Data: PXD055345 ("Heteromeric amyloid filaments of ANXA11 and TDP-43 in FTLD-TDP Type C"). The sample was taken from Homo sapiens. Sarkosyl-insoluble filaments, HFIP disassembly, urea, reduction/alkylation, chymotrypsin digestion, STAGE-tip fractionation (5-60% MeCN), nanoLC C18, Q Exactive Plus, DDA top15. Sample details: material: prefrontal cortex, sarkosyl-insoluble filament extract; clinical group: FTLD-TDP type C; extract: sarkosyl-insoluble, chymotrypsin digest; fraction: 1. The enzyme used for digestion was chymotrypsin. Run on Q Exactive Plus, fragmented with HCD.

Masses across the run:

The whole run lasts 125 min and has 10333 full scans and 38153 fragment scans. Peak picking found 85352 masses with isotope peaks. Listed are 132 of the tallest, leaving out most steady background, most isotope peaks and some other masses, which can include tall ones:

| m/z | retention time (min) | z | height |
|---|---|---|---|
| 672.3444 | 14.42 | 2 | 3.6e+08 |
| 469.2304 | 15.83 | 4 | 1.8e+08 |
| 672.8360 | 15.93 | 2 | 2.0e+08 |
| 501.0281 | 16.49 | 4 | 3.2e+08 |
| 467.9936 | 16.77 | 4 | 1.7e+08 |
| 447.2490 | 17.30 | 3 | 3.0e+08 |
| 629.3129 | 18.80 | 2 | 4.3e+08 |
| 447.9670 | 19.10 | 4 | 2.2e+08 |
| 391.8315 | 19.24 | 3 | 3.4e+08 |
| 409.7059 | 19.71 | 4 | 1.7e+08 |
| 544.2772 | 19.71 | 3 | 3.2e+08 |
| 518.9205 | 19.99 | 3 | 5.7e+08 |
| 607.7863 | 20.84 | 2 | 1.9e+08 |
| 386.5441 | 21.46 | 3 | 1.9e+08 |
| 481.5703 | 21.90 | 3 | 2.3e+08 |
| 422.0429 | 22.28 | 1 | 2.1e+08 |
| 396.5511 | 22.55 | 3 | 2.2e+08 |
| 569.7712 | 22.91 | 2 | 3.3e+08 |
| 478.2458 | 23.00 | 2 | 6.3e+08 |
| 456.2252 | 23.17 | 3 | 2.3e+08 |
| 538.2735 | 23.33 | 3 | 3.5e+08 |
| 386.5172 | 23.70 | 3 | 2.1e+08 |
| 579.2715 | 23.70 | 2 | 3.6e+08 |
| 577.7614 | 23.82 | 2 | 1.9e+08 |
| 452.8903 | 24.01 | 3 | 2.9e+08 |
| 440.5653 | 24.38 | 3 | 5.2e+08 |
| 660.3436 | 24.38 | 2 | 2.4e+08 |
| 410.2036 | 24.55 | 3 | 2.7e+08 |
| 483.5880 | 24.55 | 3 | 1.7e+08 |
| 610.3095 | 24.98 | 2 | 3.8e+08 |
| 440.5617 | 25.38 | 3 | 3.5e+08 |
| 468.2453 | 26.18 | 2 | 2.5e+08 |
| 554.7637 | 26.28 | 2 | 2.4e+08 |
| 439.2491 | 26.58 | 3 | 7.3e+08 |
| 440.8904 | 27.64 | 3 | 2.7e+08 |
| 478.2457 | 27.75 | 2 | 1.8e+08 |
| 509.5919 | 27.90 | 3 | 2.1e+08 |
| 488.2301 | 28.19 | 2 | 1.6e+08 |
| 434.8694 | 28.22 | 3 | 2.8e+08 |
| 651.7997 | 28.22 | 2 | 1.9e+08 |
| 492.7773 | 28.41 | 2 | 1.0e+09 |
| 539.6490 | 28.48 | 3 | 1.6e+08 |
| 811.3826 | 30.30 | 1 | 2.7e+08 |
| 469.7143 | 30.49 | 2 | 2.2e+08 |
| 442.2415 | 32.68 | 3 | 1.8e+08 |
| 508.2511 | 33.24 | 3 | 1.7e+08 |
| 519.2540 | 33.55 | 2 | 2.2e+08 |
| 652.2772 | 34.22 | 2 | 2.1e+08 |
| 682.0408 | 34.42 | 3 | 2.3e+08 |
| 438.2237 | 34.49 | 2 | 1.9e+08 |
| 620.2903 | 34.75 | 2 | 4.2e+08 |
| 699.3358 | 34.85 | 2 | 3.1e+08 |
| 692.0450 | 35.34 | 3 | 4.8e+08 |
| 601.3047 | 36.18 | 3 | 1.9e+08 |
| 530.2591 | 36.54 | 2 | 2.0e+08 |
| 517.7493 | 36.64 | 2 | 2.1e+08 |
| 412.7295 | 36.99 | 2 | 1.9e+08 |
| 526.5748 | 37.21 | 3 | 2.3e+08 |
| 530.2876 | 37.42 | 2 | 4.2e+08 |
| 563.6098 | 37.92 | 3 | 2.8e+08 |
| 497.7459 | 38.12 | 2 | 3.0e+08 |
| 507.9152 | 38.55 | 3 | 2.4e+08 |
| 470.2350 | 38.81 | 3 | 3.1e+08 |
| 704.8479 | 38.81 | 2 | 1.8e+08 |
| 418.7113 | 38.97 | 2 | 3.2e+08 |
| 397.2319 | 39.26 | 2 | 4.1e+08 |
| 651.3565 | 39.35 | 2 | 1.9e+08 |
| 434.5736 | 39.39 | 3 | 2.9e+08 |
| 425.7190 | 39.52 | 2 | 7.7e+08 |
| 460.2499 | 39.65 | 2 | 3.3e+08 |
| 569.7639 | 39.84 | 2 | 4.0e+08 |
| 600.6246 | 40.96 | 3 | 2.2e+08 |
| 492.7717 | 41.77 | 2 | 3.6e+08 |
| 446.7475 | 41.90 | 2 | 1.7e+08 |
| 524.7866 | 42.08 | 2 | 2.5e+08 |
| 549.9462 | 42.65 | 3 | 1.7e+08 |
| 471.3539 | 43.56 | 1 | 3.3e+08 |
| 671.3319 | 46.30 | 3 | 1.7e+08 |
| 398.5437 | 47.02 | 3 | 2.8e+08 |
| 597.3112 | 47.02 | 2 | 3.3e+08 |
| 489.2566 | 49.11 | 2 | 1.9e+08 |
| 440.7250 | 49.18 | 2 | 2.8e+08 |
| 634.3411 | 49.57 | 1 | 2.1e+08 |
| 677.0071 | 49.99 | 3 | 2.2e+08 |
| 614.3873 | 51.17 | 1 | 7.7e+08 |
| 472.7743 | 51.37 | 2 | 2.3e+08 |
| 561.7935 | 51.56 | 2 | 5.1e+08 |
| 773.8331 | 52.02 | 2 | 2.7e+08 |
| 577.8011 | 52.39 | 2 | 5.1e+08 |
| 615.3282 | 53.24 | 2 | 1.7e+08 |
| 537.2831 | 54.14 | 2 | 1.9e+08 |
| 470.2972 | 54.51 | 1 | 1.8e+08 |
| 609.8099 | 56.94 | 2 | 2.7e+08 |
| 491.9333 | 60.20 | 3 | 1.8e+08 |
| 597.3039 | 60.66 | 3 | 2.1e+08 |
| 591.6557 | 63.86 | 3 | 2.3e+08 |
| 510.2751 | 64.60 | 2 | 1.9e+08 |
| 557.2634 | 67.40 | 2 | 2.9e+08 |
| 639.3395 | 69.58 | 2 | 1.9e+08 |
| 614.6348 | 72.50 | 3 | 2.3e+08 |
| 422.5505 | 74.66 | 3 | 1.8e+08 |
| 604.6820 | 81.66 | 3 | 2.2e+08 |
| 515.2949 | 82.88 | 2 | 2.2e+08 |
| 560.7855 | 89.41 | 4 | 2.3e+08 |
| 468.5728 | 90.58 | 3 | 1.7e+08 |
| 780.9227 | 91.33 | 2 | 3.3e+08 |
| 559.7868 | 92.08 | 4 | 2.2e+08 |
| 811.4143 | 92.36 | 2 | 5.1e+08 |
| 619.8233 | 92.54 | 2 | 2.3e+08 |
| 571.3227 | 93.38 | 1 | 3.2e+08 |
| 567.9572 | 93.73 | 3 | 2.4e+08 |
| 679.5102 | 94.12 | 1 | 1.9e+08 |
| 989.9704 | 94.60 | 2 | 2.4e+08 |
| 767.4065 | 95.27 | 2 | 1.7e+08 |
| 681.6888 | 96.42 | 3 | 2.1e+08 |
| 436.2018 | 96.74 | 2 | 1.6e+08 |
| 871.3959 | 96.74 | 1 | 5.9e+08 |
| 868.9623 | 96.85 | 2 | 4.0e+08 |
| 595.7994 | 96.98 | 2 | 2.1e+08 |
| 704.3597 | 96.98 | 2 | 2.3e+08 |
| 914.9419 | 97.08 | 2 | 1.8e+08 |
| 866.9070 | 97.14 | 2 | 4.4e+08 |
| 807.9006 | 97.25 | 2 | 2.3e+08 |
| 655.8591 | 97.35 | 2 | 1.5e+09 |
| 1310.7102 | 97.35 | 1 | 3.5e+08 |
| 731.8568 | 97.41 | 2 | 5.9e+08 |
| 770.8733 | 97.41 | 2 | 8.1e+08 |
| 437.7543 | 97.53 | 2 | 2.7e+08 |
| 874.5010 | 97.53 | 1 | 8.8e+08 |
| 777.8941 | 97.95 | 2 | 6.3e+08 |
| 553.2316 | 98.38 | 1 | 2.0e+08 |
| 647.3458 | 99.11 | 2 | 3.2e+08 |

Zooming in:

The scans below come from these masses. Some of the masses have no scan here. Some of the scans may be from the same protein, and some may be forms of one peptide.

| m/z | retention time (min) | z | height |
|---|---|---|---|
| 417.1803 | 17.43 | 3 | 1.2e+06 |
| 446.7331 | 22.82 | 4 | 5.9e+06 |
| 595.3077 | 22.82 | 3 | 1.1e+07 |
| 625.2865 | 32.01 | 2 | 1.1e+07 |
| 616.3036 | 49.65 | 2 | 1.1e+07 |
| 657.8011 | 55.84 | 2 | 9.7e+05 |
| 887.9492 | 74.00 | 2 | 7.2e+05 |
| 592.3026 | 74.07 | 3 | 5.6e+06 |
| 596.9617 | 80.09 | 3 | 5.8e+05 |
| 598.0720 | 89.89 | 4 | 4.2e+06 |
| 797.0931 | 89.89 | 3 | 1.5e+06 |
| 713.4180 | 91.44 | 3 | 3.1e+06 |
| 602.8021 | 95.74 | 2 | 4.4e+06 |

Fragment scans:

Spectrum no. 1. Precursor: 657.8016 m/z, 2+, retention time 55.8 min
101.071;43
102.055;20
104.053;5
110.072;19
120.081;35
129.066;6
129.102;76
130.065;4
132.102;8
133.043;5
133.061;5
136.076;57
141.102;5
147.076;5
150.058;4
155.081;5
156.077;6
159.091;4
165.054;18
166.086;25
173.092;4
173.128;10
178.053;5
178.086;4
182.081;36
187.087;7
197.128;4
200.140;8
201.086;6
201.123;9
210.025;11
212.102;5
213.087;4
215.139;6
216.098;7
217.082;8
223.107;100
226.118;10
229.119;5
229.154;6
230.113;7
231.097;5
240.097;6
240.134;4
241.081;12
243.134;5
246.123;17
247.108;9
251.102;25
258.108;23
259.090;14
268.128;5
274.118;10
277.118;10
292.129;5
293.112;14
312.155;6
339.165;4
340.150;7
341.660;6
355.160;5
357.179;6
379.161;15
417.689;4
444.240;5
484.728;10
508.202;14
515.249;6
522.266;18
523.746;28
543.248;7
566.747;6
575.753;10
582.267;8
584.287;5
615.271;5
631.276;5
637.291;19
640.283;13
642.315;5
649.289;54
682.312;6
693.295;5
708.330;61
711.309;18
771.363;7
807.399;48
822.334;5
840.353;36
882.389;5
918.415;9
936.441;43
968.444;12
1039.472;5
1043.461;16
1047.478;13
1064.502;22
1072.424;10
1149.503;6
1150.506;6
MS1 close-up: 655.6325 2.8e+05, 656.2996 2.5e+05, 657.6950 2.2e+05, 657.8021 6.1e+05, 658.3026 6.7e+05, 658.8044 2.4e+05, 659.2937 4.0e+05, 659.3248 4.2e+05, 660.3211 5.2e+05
Leading candidate: SYQEVADRAEF (prob. 0.99)
Identified fragments:
101.071  Imm-Q
102.055  Imm-E
120.081  Imm-F
136.076  Imm-Y
166.086  y(1)
173.092  int. AE-CO
201.086  int. AE
201.123  int. EV-CO
223.107  a(2)
229.119  int. EV
230.113  int. QE-CO
240.097  int. QE-H2O
251.102  b(2)
258.108  int. QE
277.118  y(2)-H2O
292.129  int. YQ
339.165  int. QEV-H2O
357.179  int. QEV
379.161  b(3)
508.202  b(4)
522.266  y(4)
523.746  y(9)-H2O 2+
566.747  b(10)-NH3 2+
637.291  y(5)
649.289  p-NH3 2+
708.330  y(6)
807.399  y(7)
936.441  y(8)
1047.478  y(9)-NH3
1064.502  y(9)

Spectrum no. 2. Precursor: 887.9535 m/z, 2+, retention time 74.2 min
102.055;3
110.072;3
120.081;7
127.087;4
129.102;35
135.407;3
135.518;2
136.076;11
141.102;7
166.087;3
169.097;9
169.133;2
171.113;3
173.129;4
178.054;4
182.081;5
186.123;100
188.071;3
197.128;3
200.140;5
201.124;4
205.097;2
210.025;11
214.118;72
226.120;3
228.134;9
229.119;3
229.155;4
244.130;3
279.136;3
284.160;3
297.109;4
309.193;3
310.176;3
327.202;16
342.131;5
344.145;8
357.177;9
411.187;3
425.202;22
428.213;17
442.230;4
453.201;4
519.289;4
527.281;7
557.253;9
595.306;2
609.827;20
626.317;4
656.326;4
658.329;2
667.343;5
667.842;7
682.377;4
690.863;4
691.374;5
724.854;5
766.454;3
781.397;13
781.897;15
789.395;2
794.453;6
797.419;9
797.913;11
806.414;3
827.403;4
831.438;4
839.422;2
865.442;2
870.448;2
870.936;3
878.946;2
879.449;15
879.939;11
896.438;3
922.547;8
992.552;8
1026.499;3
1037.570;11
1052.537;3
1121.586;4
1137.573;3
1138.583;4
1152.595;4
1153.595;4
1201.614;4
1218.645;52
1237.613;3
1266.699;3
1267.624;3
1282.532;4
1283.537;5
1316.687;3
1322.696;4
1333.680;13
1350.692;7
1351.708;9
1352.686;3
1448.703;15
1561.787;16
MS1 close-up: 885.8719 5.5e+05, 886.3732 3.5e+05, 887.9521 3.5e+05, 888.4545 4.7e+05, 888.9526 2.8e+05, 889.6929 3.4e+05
Leading candidate: NVLDDPELRQGIKDY (prob. 0.99)
Identified fragments:
102.055  Imm-E
136.076  Imm-Y
171.113  int. GI
182.081  y(1)
186.123  a(2)
201.124  int. LD-CO
214.118  b(2)
229.119  int. LD
244.130  int. KD
297.109  y(2)
309.193  b(3)-H2O
310.176  b(3)-NH3
327.202  b(3)
342.131  int. DPE
344.145  int. LDD
425.202  y(3)
442.230  b(4)
557.253  b(5)
595.306  y(5)
609.827  y(10) 2+
658.329  y(11)-H2O 2+
667.343  y(11) 2+
667.842  y(11) 2+ isotope
724.854  y(12) 2+
781.397  y(13) 2+
781.897  y(13) 2+ isotope
797.419  b(14) 2+
797.913  b(14) 2+ isotope
878.946  p-H2O 2+
879.449  p-NH3 2+
896.438  b(8)
992.552  y(8)
1052.537  b(9)
1121.586  y(9)
1201.614  y(10)-NH3
1218.645  y(10)
1237.613  b(11)
1333.680  y(11)
1350.692  b(12)
1448.703  y(12)
1561.787  y(13)

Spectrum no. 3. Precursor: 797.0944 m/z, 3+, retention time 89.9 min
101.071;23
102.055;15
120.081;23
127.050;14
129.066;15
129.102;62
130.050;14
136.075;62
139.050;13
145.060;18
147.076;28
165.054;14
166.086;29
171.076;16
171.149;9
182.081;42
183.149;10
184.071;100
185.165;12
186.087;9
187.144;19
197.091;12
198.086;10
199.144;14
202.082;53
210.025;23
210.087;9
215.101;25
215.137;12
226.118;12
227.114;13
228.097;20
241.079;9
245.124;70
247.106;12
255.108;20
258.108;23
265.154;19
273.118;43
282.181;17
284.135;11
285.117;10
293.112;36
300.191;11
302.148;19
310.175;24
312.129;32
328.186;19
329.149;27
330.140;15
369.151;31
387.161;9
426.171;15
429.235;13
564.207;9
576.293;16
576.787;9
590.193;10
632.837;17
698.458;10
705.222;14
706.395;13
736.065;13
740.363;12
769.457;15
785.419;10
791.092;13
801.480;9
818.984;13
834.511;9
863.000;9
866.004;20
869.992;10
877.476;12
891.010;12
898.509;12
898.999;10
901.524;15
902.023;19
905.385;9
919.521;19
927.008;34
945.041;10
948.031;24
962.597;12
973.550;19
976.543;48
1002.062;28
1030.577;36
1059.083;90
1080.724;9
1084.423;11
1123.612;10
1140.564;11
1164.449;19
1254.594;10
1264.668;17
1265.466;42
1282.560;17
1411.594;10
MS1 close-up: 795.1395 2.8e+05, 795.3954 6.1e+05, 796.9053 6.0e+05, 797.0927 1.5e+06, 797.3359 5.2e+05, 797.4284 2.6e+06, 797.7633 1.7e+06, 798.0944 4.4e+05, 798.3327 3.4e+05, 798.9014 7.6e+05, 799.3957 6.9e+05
Leading candidate: GSGAGGGGSAEQLDALVKKDKVVVF (prob. 0.99)
Identified fragments:
101.071  Imm-Q
102.055  Imm-E
120.081  Imm-F
127.050  b(2)-H2O
145.060  b(2)
166.086  y(1)
184.071  b(3)-H2O
186.087  int. GAG
202.082  b(3)
245.124  a(4)
255.108  b(4)-H2O
265.154  y(2)
273.118  b(4)
302.148  a(5)
312.129  b(5)-H2O
330.140  b(5)
369.151  b(6)-H2O
387.161  b(6)
426.171  b(7)-H2O
791.092  p-H2O 3+
801.480  y(14) 2+
834.511  y(7)
866.004  y(15) 2+
901.524  y(16) 2+
902.023  y(16) 2+ isotope
945.041  y(17) 2+
962.597  y(8)
973.550  y(18) 2+
1002.062  y(19) 2+
1030.577  y(20) 2+
1059.083  y(21) 2+

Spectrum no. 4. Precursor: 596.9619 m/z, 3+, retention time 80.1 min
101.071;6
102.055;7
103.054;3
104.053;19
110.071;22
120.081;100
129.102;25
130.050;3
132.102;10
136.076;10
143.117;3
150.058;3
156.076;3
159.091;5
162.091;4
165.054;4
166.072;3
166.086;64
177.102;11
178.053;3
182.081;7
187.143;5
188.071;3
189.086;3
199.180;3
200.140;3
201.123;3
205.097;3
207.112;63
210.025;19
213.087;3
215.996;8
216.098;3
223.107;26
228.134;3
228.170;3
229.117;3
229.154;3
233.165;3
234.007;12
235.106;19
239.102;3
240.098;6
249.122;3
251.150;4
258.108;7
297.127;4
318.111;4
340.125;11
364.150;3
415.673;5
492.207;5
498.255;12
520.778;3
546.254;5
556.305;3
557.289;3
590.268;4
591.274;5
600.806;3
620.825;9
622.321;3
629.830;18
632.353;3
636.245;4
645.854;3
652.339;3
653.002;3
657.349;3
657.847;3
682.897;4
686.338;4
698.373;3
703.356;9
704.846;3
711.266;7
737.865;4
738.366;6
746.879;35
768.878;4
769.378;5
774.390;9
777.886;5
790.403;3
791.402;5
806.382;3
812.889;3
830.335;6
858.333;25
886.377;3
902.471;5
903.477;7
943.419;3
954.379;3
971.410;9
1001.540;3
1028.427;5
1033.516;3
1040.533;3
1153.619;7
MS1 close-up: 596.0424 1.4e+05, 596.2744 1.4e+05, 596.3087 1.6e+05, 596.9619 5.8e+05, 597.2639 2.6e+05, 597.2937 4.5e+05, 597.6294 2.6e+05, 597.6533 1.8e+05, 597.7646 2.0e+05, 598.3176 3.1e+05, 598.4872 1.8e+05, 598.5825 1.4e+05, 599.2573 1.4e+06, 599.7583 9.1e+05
Leading candidate: SFEQVKAIHIHSDMF (prob. 0.99)
Identified fragments:
101.071  Imm-Q
102.055  Imm-E
104.053  Imm-M
110.071  Imm-H
120.081  Imm-F
166.086  y(1)
200.140  int. KA
207.112  a(2)
228.134  int. QV
228.170  int. VK
235.106  b(2)
240.098  int. EQ-H2O
251.150  int. IH
258.108  int. EQ
297.127  y(2)
340.125  int. HSD
364.150  b(3)
492.207  b(4)
520.778  b(9) 2+
591.274  b(5)
636.245  y(5)
645.854  b(11) 2+
704.846  y(12)-NH3 2+
737.865  b(13)-H2O 2+
738.366  b(13)-NH3 2+
746.879  b(13) 2+
768.878  y(13)-H2O 2+
769.378  y(13)-NH3 2+
777.886  y(13) 2+
790.403  b(7)
886.377  y(7)
903.477  b(8)
1040.533  b(9)
1153.619  b(10)

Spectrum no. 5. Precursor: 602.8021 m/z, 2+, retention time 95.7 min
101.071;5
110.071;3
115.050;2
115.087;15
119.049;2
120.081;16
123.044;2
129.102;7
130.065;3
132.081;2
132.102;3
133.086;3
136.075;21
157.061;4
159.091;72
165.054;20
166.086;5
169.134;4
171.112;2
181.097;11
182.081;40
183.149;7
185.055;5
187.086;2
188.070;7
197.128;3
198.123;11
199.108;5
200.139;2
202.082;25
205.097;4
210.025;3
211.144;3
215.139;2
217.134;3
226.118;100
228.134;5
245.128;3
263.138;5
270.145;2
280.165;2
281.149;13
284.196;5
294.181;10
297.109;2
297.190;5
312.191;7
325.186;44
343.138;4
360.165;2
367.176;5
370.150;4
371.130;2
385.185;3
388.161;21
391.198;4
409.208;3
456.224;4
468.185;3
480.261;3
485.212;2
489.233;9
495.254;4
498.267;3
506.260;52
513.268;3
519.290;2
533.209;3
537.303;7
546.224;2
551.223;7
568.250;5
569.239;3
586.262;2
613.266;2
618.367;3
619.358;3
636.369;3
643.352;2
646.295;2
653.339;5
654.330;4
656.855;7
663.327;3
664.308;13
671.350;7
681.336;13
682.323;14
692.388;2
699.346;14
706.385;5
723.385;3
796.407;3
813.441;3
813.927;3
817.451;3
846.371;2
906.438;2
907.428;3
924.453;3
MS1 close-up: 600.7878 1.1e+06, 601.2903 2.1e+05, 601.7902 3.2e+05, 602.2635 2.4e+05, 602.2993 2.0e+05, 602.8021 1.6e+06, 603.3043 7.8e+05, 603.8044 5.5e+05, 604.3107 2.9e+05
Leading candidate: SNWPTIPQVY (prob. 0.99)
Identified fragments:
101.071  Imm-Q
136.075  Imm-Y
159.091  Imm-W
171.112  int. PT-CO
181.097  int. PT-H2O
182.081  y(1)
183.149  int. IP-CO
185.055  b(2)-NH3
197.128  int. TI-H2O
198.123  int. PQ-CO
199.108  int. PT
200.139  int. QV-CO
202.082  b(2)
211.144  int. IP
215.139  int. TI
226.118  int. PQ
228.134  int. QV
263.138  y(2)-H2O
281.149  y(2)
294.181  int. PTI-H2O
312.191  int. PTI
325.186  int. PQV
360.165  a(3)
367.176  int. WPT-H2O
370.150  b(3)-H2O
371.130  b(3)-NH3
385.185  int. WPT
388.161  b(3)
391.198  y(3)-H2O
409.208  y(3)
468.185  b(4)-NH3
485.212  b(4)
489.233  y(4)-NH3
498.267  int. WPTI
506.260  y(4)
537.303  int. PTIPQ
568.250  b(5)-H2O
569.239  b(5)-NH3
586.262  b(5)
636.369  int. PTIPQV
671.350  a(6)
681.336  b(6)-H2O
682.323  b(6)-NH3
699.346  b(6)
817.451  y(7)
906.438  b(8)-H2O
907.428  b(8)-NH3
924.453  b(8)

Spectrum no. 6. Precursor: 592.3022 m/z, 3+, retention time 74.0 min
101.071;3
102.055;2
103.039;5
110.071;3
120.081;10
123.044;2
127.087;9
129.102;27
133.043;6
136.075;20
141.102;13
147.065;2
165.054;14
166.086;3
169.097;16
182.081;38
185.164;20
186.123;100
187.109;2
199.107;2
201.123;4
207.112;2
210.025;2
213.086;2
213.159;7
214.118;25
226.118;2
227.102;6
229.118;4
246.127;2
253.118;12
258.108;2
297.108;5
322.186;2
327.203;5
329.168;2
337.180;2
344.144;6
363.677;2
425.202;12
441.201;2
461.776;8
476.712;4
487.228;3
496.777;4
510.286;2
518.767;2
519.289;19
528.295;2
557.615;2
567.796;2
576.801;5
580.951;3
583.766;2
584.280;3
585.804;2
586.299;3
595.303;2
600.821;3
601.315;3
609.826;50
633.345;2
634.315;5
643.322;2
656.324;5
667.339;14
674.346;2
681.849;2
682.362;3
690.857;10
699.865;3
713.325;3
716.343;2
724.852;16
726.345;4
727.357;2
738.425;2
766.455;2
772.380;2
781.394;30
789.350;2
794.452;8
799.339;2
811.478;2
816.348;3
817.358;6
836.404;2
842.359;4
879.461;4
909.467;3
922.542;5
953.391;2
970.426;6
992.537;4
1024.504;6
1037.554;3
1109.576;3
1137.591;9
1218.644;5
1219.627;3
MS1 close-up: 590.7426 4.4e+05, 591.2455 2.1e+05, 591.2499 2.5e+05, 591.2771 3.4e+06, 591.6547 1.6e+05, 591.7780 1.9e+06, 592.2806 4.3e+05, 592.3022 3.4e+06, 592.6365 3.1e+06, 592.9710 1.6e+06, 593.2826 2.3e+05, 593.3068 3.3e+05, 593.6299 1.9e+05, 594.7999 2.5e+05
The same neutral mass as scan 2, at another charge and at about the same time. Recurring here: that scan's y(2), y(3), y(5), y(10), y(10) 2+, y(11) 2+, y(12) 2+ and y(13) 2+.
Leading candidate: NVLDDPELRQGIKDY (prob. 0.99)
Identified fragments:
101.071  Imm-Q
102.055  Imm-E
136.075  Imm-Y
182.081  y(1)
185.164  int. VL-CO
186.123  a(2)
199.107  int. PE-CO
201.123  int. LD-CO
213.086  int. DP
213.159  int. VL
214.118  b(2)
227.102  int. PE
229.118  int. LD
297.108  y(2)
327.203  b(3)
344.144  int. LDD
425.202  y(3)
496.777  y(8) 2+
586.299  p-H2O 3+
595.303  y(5)
600.821  y(10)-H2O 2+
601.315  y(10)-NH3 2+
609.826  y(10) 2+
667.339  y(11) 2+
716.343  y(12)-NH3 2+
724.852  y(12) 2+
781.394  y(13) 2+
879.461  y(7)
1218.644  y(10)

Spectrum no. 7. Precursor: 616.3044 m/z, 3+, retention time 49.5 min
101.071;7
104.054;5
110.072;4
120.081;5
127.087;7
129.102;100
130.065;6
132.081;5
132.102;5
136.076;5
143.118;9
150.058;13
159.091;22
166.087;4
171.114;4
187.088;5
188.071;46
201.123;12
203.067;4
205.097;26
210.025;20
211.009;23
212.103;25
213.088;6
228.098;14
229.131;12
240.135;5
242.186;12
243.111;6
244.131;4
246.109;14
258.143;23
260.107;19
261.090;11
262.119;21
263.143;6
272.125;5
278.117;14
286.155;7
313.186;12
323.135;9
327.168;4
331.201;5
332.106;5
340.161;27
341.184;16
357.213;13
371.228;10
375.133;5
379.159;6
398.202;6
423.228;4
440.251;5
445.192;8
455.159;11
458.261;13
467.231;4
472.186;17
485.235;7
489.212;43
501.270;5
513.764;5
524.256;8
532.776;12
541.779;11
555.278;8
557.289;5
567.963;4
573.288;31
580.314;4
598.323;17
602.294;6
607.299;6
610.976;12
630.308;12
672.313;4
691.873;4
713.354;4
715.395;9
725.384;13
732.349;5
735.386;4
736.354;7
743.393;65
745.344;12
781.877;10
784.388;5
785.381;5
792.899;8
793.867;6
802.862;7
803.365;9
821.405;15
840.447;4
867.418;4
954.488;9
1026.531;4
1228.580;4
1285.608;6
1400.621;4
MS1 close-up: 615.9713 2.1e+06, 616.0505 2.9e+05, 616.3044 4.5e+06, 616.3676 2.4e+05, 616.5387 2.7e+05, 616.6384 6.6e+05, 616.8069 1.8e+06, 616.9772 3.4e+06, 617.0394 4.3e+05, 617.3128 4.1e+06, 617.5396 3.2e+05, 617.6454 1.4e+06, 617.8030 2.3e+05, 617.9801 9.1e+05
Leading candidate: LKDPDRTKEALDSDGW at M+1 (prob. 0.90)
Identified fragments:
159.091  Imm-W
187.088  y(1)-H2O
205.097  y(1)
242.186  b(2)
262.119  y(2)
357.213  b(3)
630.308  y(11)-H2O 2+
691.873  b(12) 2+
725.384  b(6)
735.386  b(13) 2+
736.354  y(13)-H2O 2+
745.344  y(13) 2+
784.388  b(14)-NH3 2+
792.899  b(14) 2+
793.867  y(14)-H2O 2+
802.862  y(14) 2+
803.365  y(14) 2+ isotope
821.405  b(15) 2+

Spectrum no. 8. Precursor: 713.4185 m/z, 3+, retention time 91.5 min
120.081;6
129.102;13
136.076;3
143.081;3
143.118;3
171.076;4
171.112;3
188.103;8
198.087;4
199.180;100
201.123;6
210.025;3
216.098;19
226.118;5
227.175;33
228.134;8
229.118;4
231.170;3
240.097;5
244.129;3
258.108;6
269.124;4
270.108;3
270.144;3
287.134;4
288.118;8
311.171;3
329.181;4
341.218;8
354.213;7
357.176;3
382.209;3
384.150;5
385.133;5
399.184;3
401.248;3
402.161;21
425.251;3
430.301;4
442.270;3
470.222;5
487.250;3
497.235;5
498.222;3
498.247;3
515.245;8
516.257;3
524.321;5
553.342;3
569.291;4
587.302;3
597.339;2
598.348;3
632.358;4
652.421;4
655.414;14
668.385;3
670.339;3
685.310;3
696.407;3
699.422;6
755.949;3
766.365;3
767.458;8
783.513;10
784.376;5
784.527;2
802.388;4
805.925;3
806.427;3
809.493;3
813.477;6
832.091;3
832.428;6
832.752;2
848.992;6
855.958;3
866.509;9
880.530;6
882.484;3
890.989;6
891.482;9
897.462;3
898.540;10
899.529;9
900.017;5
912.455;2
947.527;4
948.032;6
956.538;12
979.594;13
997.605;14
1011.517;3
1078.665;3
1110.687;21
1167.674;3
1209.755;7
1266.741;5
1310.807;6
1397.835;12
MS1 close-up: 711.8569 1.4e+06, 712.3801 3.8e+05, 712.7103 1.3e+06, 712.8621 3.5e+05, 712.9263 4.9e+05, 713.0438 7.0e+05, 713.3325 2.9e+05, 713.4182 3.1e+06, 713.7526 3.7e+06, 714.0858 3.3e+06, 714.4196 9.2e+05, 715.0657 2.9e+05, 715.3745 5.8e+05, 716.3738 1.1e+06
Leading candidate: IINTADISTVIVDKPQKAVL (prob. 0.99)
Identified fragments:
143.118  int. AV-CO
171.112  int. AV
188.103  int. NT-CO
198.087  int. NT-H2O
199.180  a(2)
201.123  int. IS
216.098  int. NT
226.118  int. PQ
227.175  b(2)
228.134  int. IN
229.118  int. DI
231.170  y(2)
244.129  int. DK
269.124  int. NTA-H2O
270.108  int. TAD-H2O
287.134  int. NTA
288.118  int. TAD
311.171  int. INT-H2O
329.181  int. INT
341.218  b(3)
354.213  int. KPQ
402.161  int. NTAD
425.251  int. PQKA
430.301  y(4)
442.270  b(4)
524.321  int. PQKAV
655.414  y(6)
699.422  y(13) 2+
783.513  y(7)
813.477  y(15) 2+
848.992  y(16) 2+
880.530  y(8)-H2O
898.540  y(8)
899.529  y(17) 2+
947.527  y(18)-H2O 2+
948.032  y(18)-NH3 2+
956.538  y(18) 2+
979.594  y(9)-H2O
997.605  y(9)
1110.687  y(10)
1209.755  y(11)
1310.807  y(12)
1397.835  y(13)

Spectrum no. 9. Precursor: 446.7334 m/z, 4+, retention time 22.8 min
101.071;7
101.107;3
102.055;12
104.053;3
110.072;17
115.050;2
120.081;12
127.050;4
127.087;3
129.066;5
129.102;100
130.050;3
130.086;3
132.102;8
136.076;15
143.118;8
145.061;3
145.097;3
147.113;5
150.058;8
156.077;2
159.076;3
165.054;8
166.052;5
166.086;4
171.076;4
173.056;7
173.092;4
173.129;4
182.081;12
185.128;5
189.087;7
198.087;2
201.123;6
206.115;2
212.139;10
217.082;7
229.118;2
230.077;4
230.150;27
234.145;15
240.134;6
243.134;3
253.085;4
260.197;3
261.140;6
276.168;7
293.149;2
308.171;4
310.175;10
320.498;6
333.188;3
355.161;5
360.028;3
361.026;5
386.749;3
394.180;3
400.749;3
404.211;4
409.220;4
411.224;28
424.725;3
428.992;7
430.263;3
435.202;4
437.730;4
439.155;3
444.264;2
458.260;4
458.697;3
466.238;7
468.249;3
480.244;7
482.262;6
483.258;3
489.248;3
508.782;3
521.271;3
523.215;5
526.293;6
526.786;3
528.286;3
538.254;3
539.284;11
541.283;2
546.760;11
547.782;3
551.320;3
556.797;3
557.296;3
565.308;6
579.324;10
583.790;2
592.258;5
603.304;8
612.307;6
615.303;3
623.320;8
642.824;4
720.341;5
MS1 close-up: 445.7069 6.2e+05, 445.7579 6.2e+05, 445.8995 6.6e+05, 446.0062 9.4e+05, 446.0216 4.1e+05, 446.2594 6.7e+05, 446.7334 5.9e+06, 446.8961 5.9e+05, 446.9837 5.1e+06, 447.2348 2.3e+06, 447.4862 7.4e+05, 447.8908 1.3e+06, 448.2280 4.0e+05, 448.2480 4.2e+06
Leading candidate: GIHSALLDEKKDQDSK (prob. 0.99)
Identified fragments:
101.071  Imm-Q
101.107  Imm-K
102.055  Imm-E
110.072  Imm-H
129.102  y(1)-H2O
130.086  y(1)-NH3
143.118  a(2)
147.113  y(1)
166.086  y(3)-H2O 2+
234.145  y(2)
308.171  b(3)
404.211  y(14) 4+
424.725  y(7) 2+
466.238  b(5)
480.244  y(8)-H2O 2+
489.248  y(8) 2+
538.254  y(9)-NH3 2+
546.760  y(9) 2+
579.324  b(6)
592.258  y(5)
603.304  y(10) 2+
720.341  y(6)
Probable second peptide in the scan: KTVEKITSEGGDGATKY [z=4] - y(1) 182.081, b(2) 230.150, y(2) 310.175, y(3) 411.224, b(4) 458.260, y(4) 482.262, y(5) 539.284

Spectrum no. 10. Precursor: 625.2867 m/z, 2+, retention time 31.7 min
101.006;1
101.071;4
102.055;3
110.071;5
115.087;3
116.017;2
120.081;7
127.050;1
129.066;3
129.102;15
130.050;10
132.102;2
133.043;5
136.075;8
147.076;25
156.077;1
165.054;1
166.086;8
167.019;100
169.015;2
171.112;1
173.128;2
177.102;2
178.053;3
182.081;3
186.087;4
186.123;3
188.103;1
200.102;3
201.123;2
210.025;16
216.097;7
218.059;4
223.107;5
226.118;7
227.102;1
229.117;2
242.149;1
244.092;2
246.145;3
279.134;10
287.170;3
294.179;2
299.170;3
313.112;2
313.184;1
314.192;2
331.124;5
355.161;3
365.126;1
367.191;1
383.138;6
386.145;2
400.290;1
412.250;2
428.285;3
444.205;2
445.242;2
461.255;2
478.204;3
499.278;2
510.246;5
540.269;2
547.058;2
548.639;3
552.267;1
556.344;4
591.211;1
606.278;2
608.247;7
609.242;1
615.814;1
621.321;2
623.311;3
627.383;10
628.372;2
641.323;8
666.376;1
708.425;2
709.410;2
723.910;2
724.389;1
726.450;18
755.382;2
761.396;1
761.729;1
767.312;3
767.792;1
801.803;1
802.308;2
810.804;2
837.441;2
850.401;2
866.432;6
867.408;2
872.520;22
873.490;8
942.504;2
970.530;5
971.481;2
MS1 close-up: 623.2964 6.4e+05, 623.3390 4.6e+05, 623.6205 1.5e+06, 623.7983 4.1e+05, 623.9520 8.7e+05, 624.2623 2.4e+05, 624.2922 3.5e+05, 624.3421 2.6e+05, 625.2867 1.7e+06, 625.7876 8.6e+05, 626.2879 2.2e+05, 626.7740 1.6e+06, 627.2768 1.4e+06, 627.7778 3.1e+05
Leading candidate: KGTPEQPQC[Carbamidomethyl]GF at M+1 (prob. 0.90)
Identified fragments:
101.071  Imm-Q
102.055  Imm-E
120.081  Imm-F
133.043  Imm-C(cam)
166.086  y(1)
186.123  b(2)
223.107  y(2)
287.170  b(3)
365.126  y(3)-H2O
383.138  y(3)
608.247  y(5)
623.311  b(6)-H2O
641.323  b(6)
866.432  b(8)

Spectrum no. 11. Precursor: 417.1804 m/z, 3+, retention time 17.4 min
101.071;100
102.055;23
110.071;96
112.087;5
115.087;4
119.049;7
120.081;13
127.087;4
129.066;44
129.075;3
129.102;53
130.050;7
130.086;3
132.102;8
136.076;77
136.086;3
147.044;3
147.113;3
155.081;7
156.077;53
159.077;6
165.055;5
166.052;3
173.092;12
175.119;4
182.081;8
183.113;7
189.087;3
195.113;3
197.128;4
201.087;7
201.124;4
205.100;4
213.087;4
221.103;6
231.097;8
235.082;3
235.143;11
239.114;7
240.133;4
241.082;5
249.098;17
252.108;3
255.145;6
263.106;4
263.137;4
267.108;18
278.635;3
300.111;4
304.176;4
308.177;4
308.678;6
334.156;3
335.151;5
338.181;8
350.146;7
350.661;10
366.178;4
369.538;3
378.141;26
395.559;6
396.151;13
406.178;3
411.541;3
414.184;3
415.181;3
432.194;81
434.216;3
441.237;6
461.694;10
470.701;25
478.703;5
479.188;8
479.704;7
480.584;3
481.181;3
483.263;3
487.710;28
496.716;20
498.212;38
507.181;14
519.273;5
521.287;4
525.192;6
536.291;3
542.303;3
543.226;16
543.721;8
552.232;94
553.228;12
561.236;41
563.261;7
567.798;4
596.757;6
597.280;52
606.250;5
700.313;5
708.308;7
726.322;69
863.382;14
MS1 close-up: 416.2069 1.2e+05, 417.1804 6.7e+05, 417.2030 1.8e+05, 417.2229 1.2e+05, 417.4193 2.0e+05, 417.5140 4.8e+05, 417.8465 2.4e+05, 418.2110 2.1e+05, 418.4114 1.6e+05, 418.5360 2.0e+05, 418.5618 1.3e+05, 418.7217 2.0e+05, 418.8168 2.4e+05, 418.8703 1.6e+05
Leading candidate: GAEEHEVC[Carbamidomethyl]RY (prob. 0.99)
Identified fragments:
101.071  a(2)
102.055  Imm-E
110.071  Imm-H
112.087  Imm-R-NH3
129.066  b(2)
136.076  Imm-Y
173.092  int. AE-CO
182.081  y(1)
201.087  int. AE
239.114  int. EH-CO
249.098  int. EH-H2O
267.108  int. EH
338.181  y(2)
366.178  int. HEV
378.141  int. EEH-H2O
396.151  int. EEH
432.194  y(6) 2+
481.181  y(3)-NH3
487.710  y(7)-H2O 2+
496.716  y(7) 2+
498.212  y(3)
525.192  int. EEHE
552.232  y(8)-H2O 2+
561.236  y(8) 2+
596.757  y(9) 2+
597.280  y(4)
708.308  y(5)-H2O
726.322  y(5)
863.382  y(6)

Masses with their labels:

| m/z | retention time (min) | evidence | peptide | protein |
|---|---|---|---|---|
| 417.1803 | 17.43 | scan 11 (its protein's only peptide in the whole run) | GAEEHEVC[Carbamidomethyl]RY | TAP2 (rests on one peptide) |
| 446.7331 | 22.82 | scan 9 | GIHSALLDEKKDQDSK | GLRX5 |
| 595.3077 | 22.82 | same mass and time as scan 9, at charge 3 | GIHSALLDEKKDQDSK | GLRX5 |
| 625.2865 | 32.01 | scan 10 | KGTPEQPQC[Carbamidomethyl]GF at M+1 | GLRX5 |
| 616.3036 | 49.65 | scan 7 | LKDPDRTKEALDSDGW at M+1 | ACSL6 |
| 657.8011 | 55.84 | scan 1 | SYQEVADRAEF | ACSL6 |
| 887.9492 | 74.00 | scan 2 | NVLDDPELRQGIKDY | GLRX5 |
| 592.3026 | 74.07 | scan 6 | NVLDDPELRQGIKDY | GLRX5 |
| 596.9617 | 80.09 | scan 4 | SFEQVKAIHIHSDMF | ACSL6 |
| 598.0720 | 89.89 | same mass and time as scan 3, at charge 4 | GSGAGGGGSAEQLDALVKKDKVVVF | GLRX5 |
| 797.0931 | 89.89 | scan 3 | GSGAGGGGSAEQLDALVKKDKVVVF | GLRX5 |
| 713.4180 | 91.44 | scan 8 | IINTADISTVIVDKPQKAVL | ACSL6 |
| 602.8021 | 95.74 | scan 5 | SNWPTIPQVY | GLRX5 |

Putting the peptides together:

- Scans 1, 4, 7 and 8: 4 peptides of Long-chain-fatty-acid--CoA ligase 6 (ACSL6, Q9UKU0). These scans cover residues 122-132, 189-208, 520-535 and 649-663 of its 697 residues.
- Scans 2, 3, 5, 6, 9 and 10: 5 peptides of Glutaredoxin-related protein 5, mitochondrial (GLRX5, Q86SX6). These scans cover residues 33-57, 59-69, 89-113 and 142-157 of its 157 residues.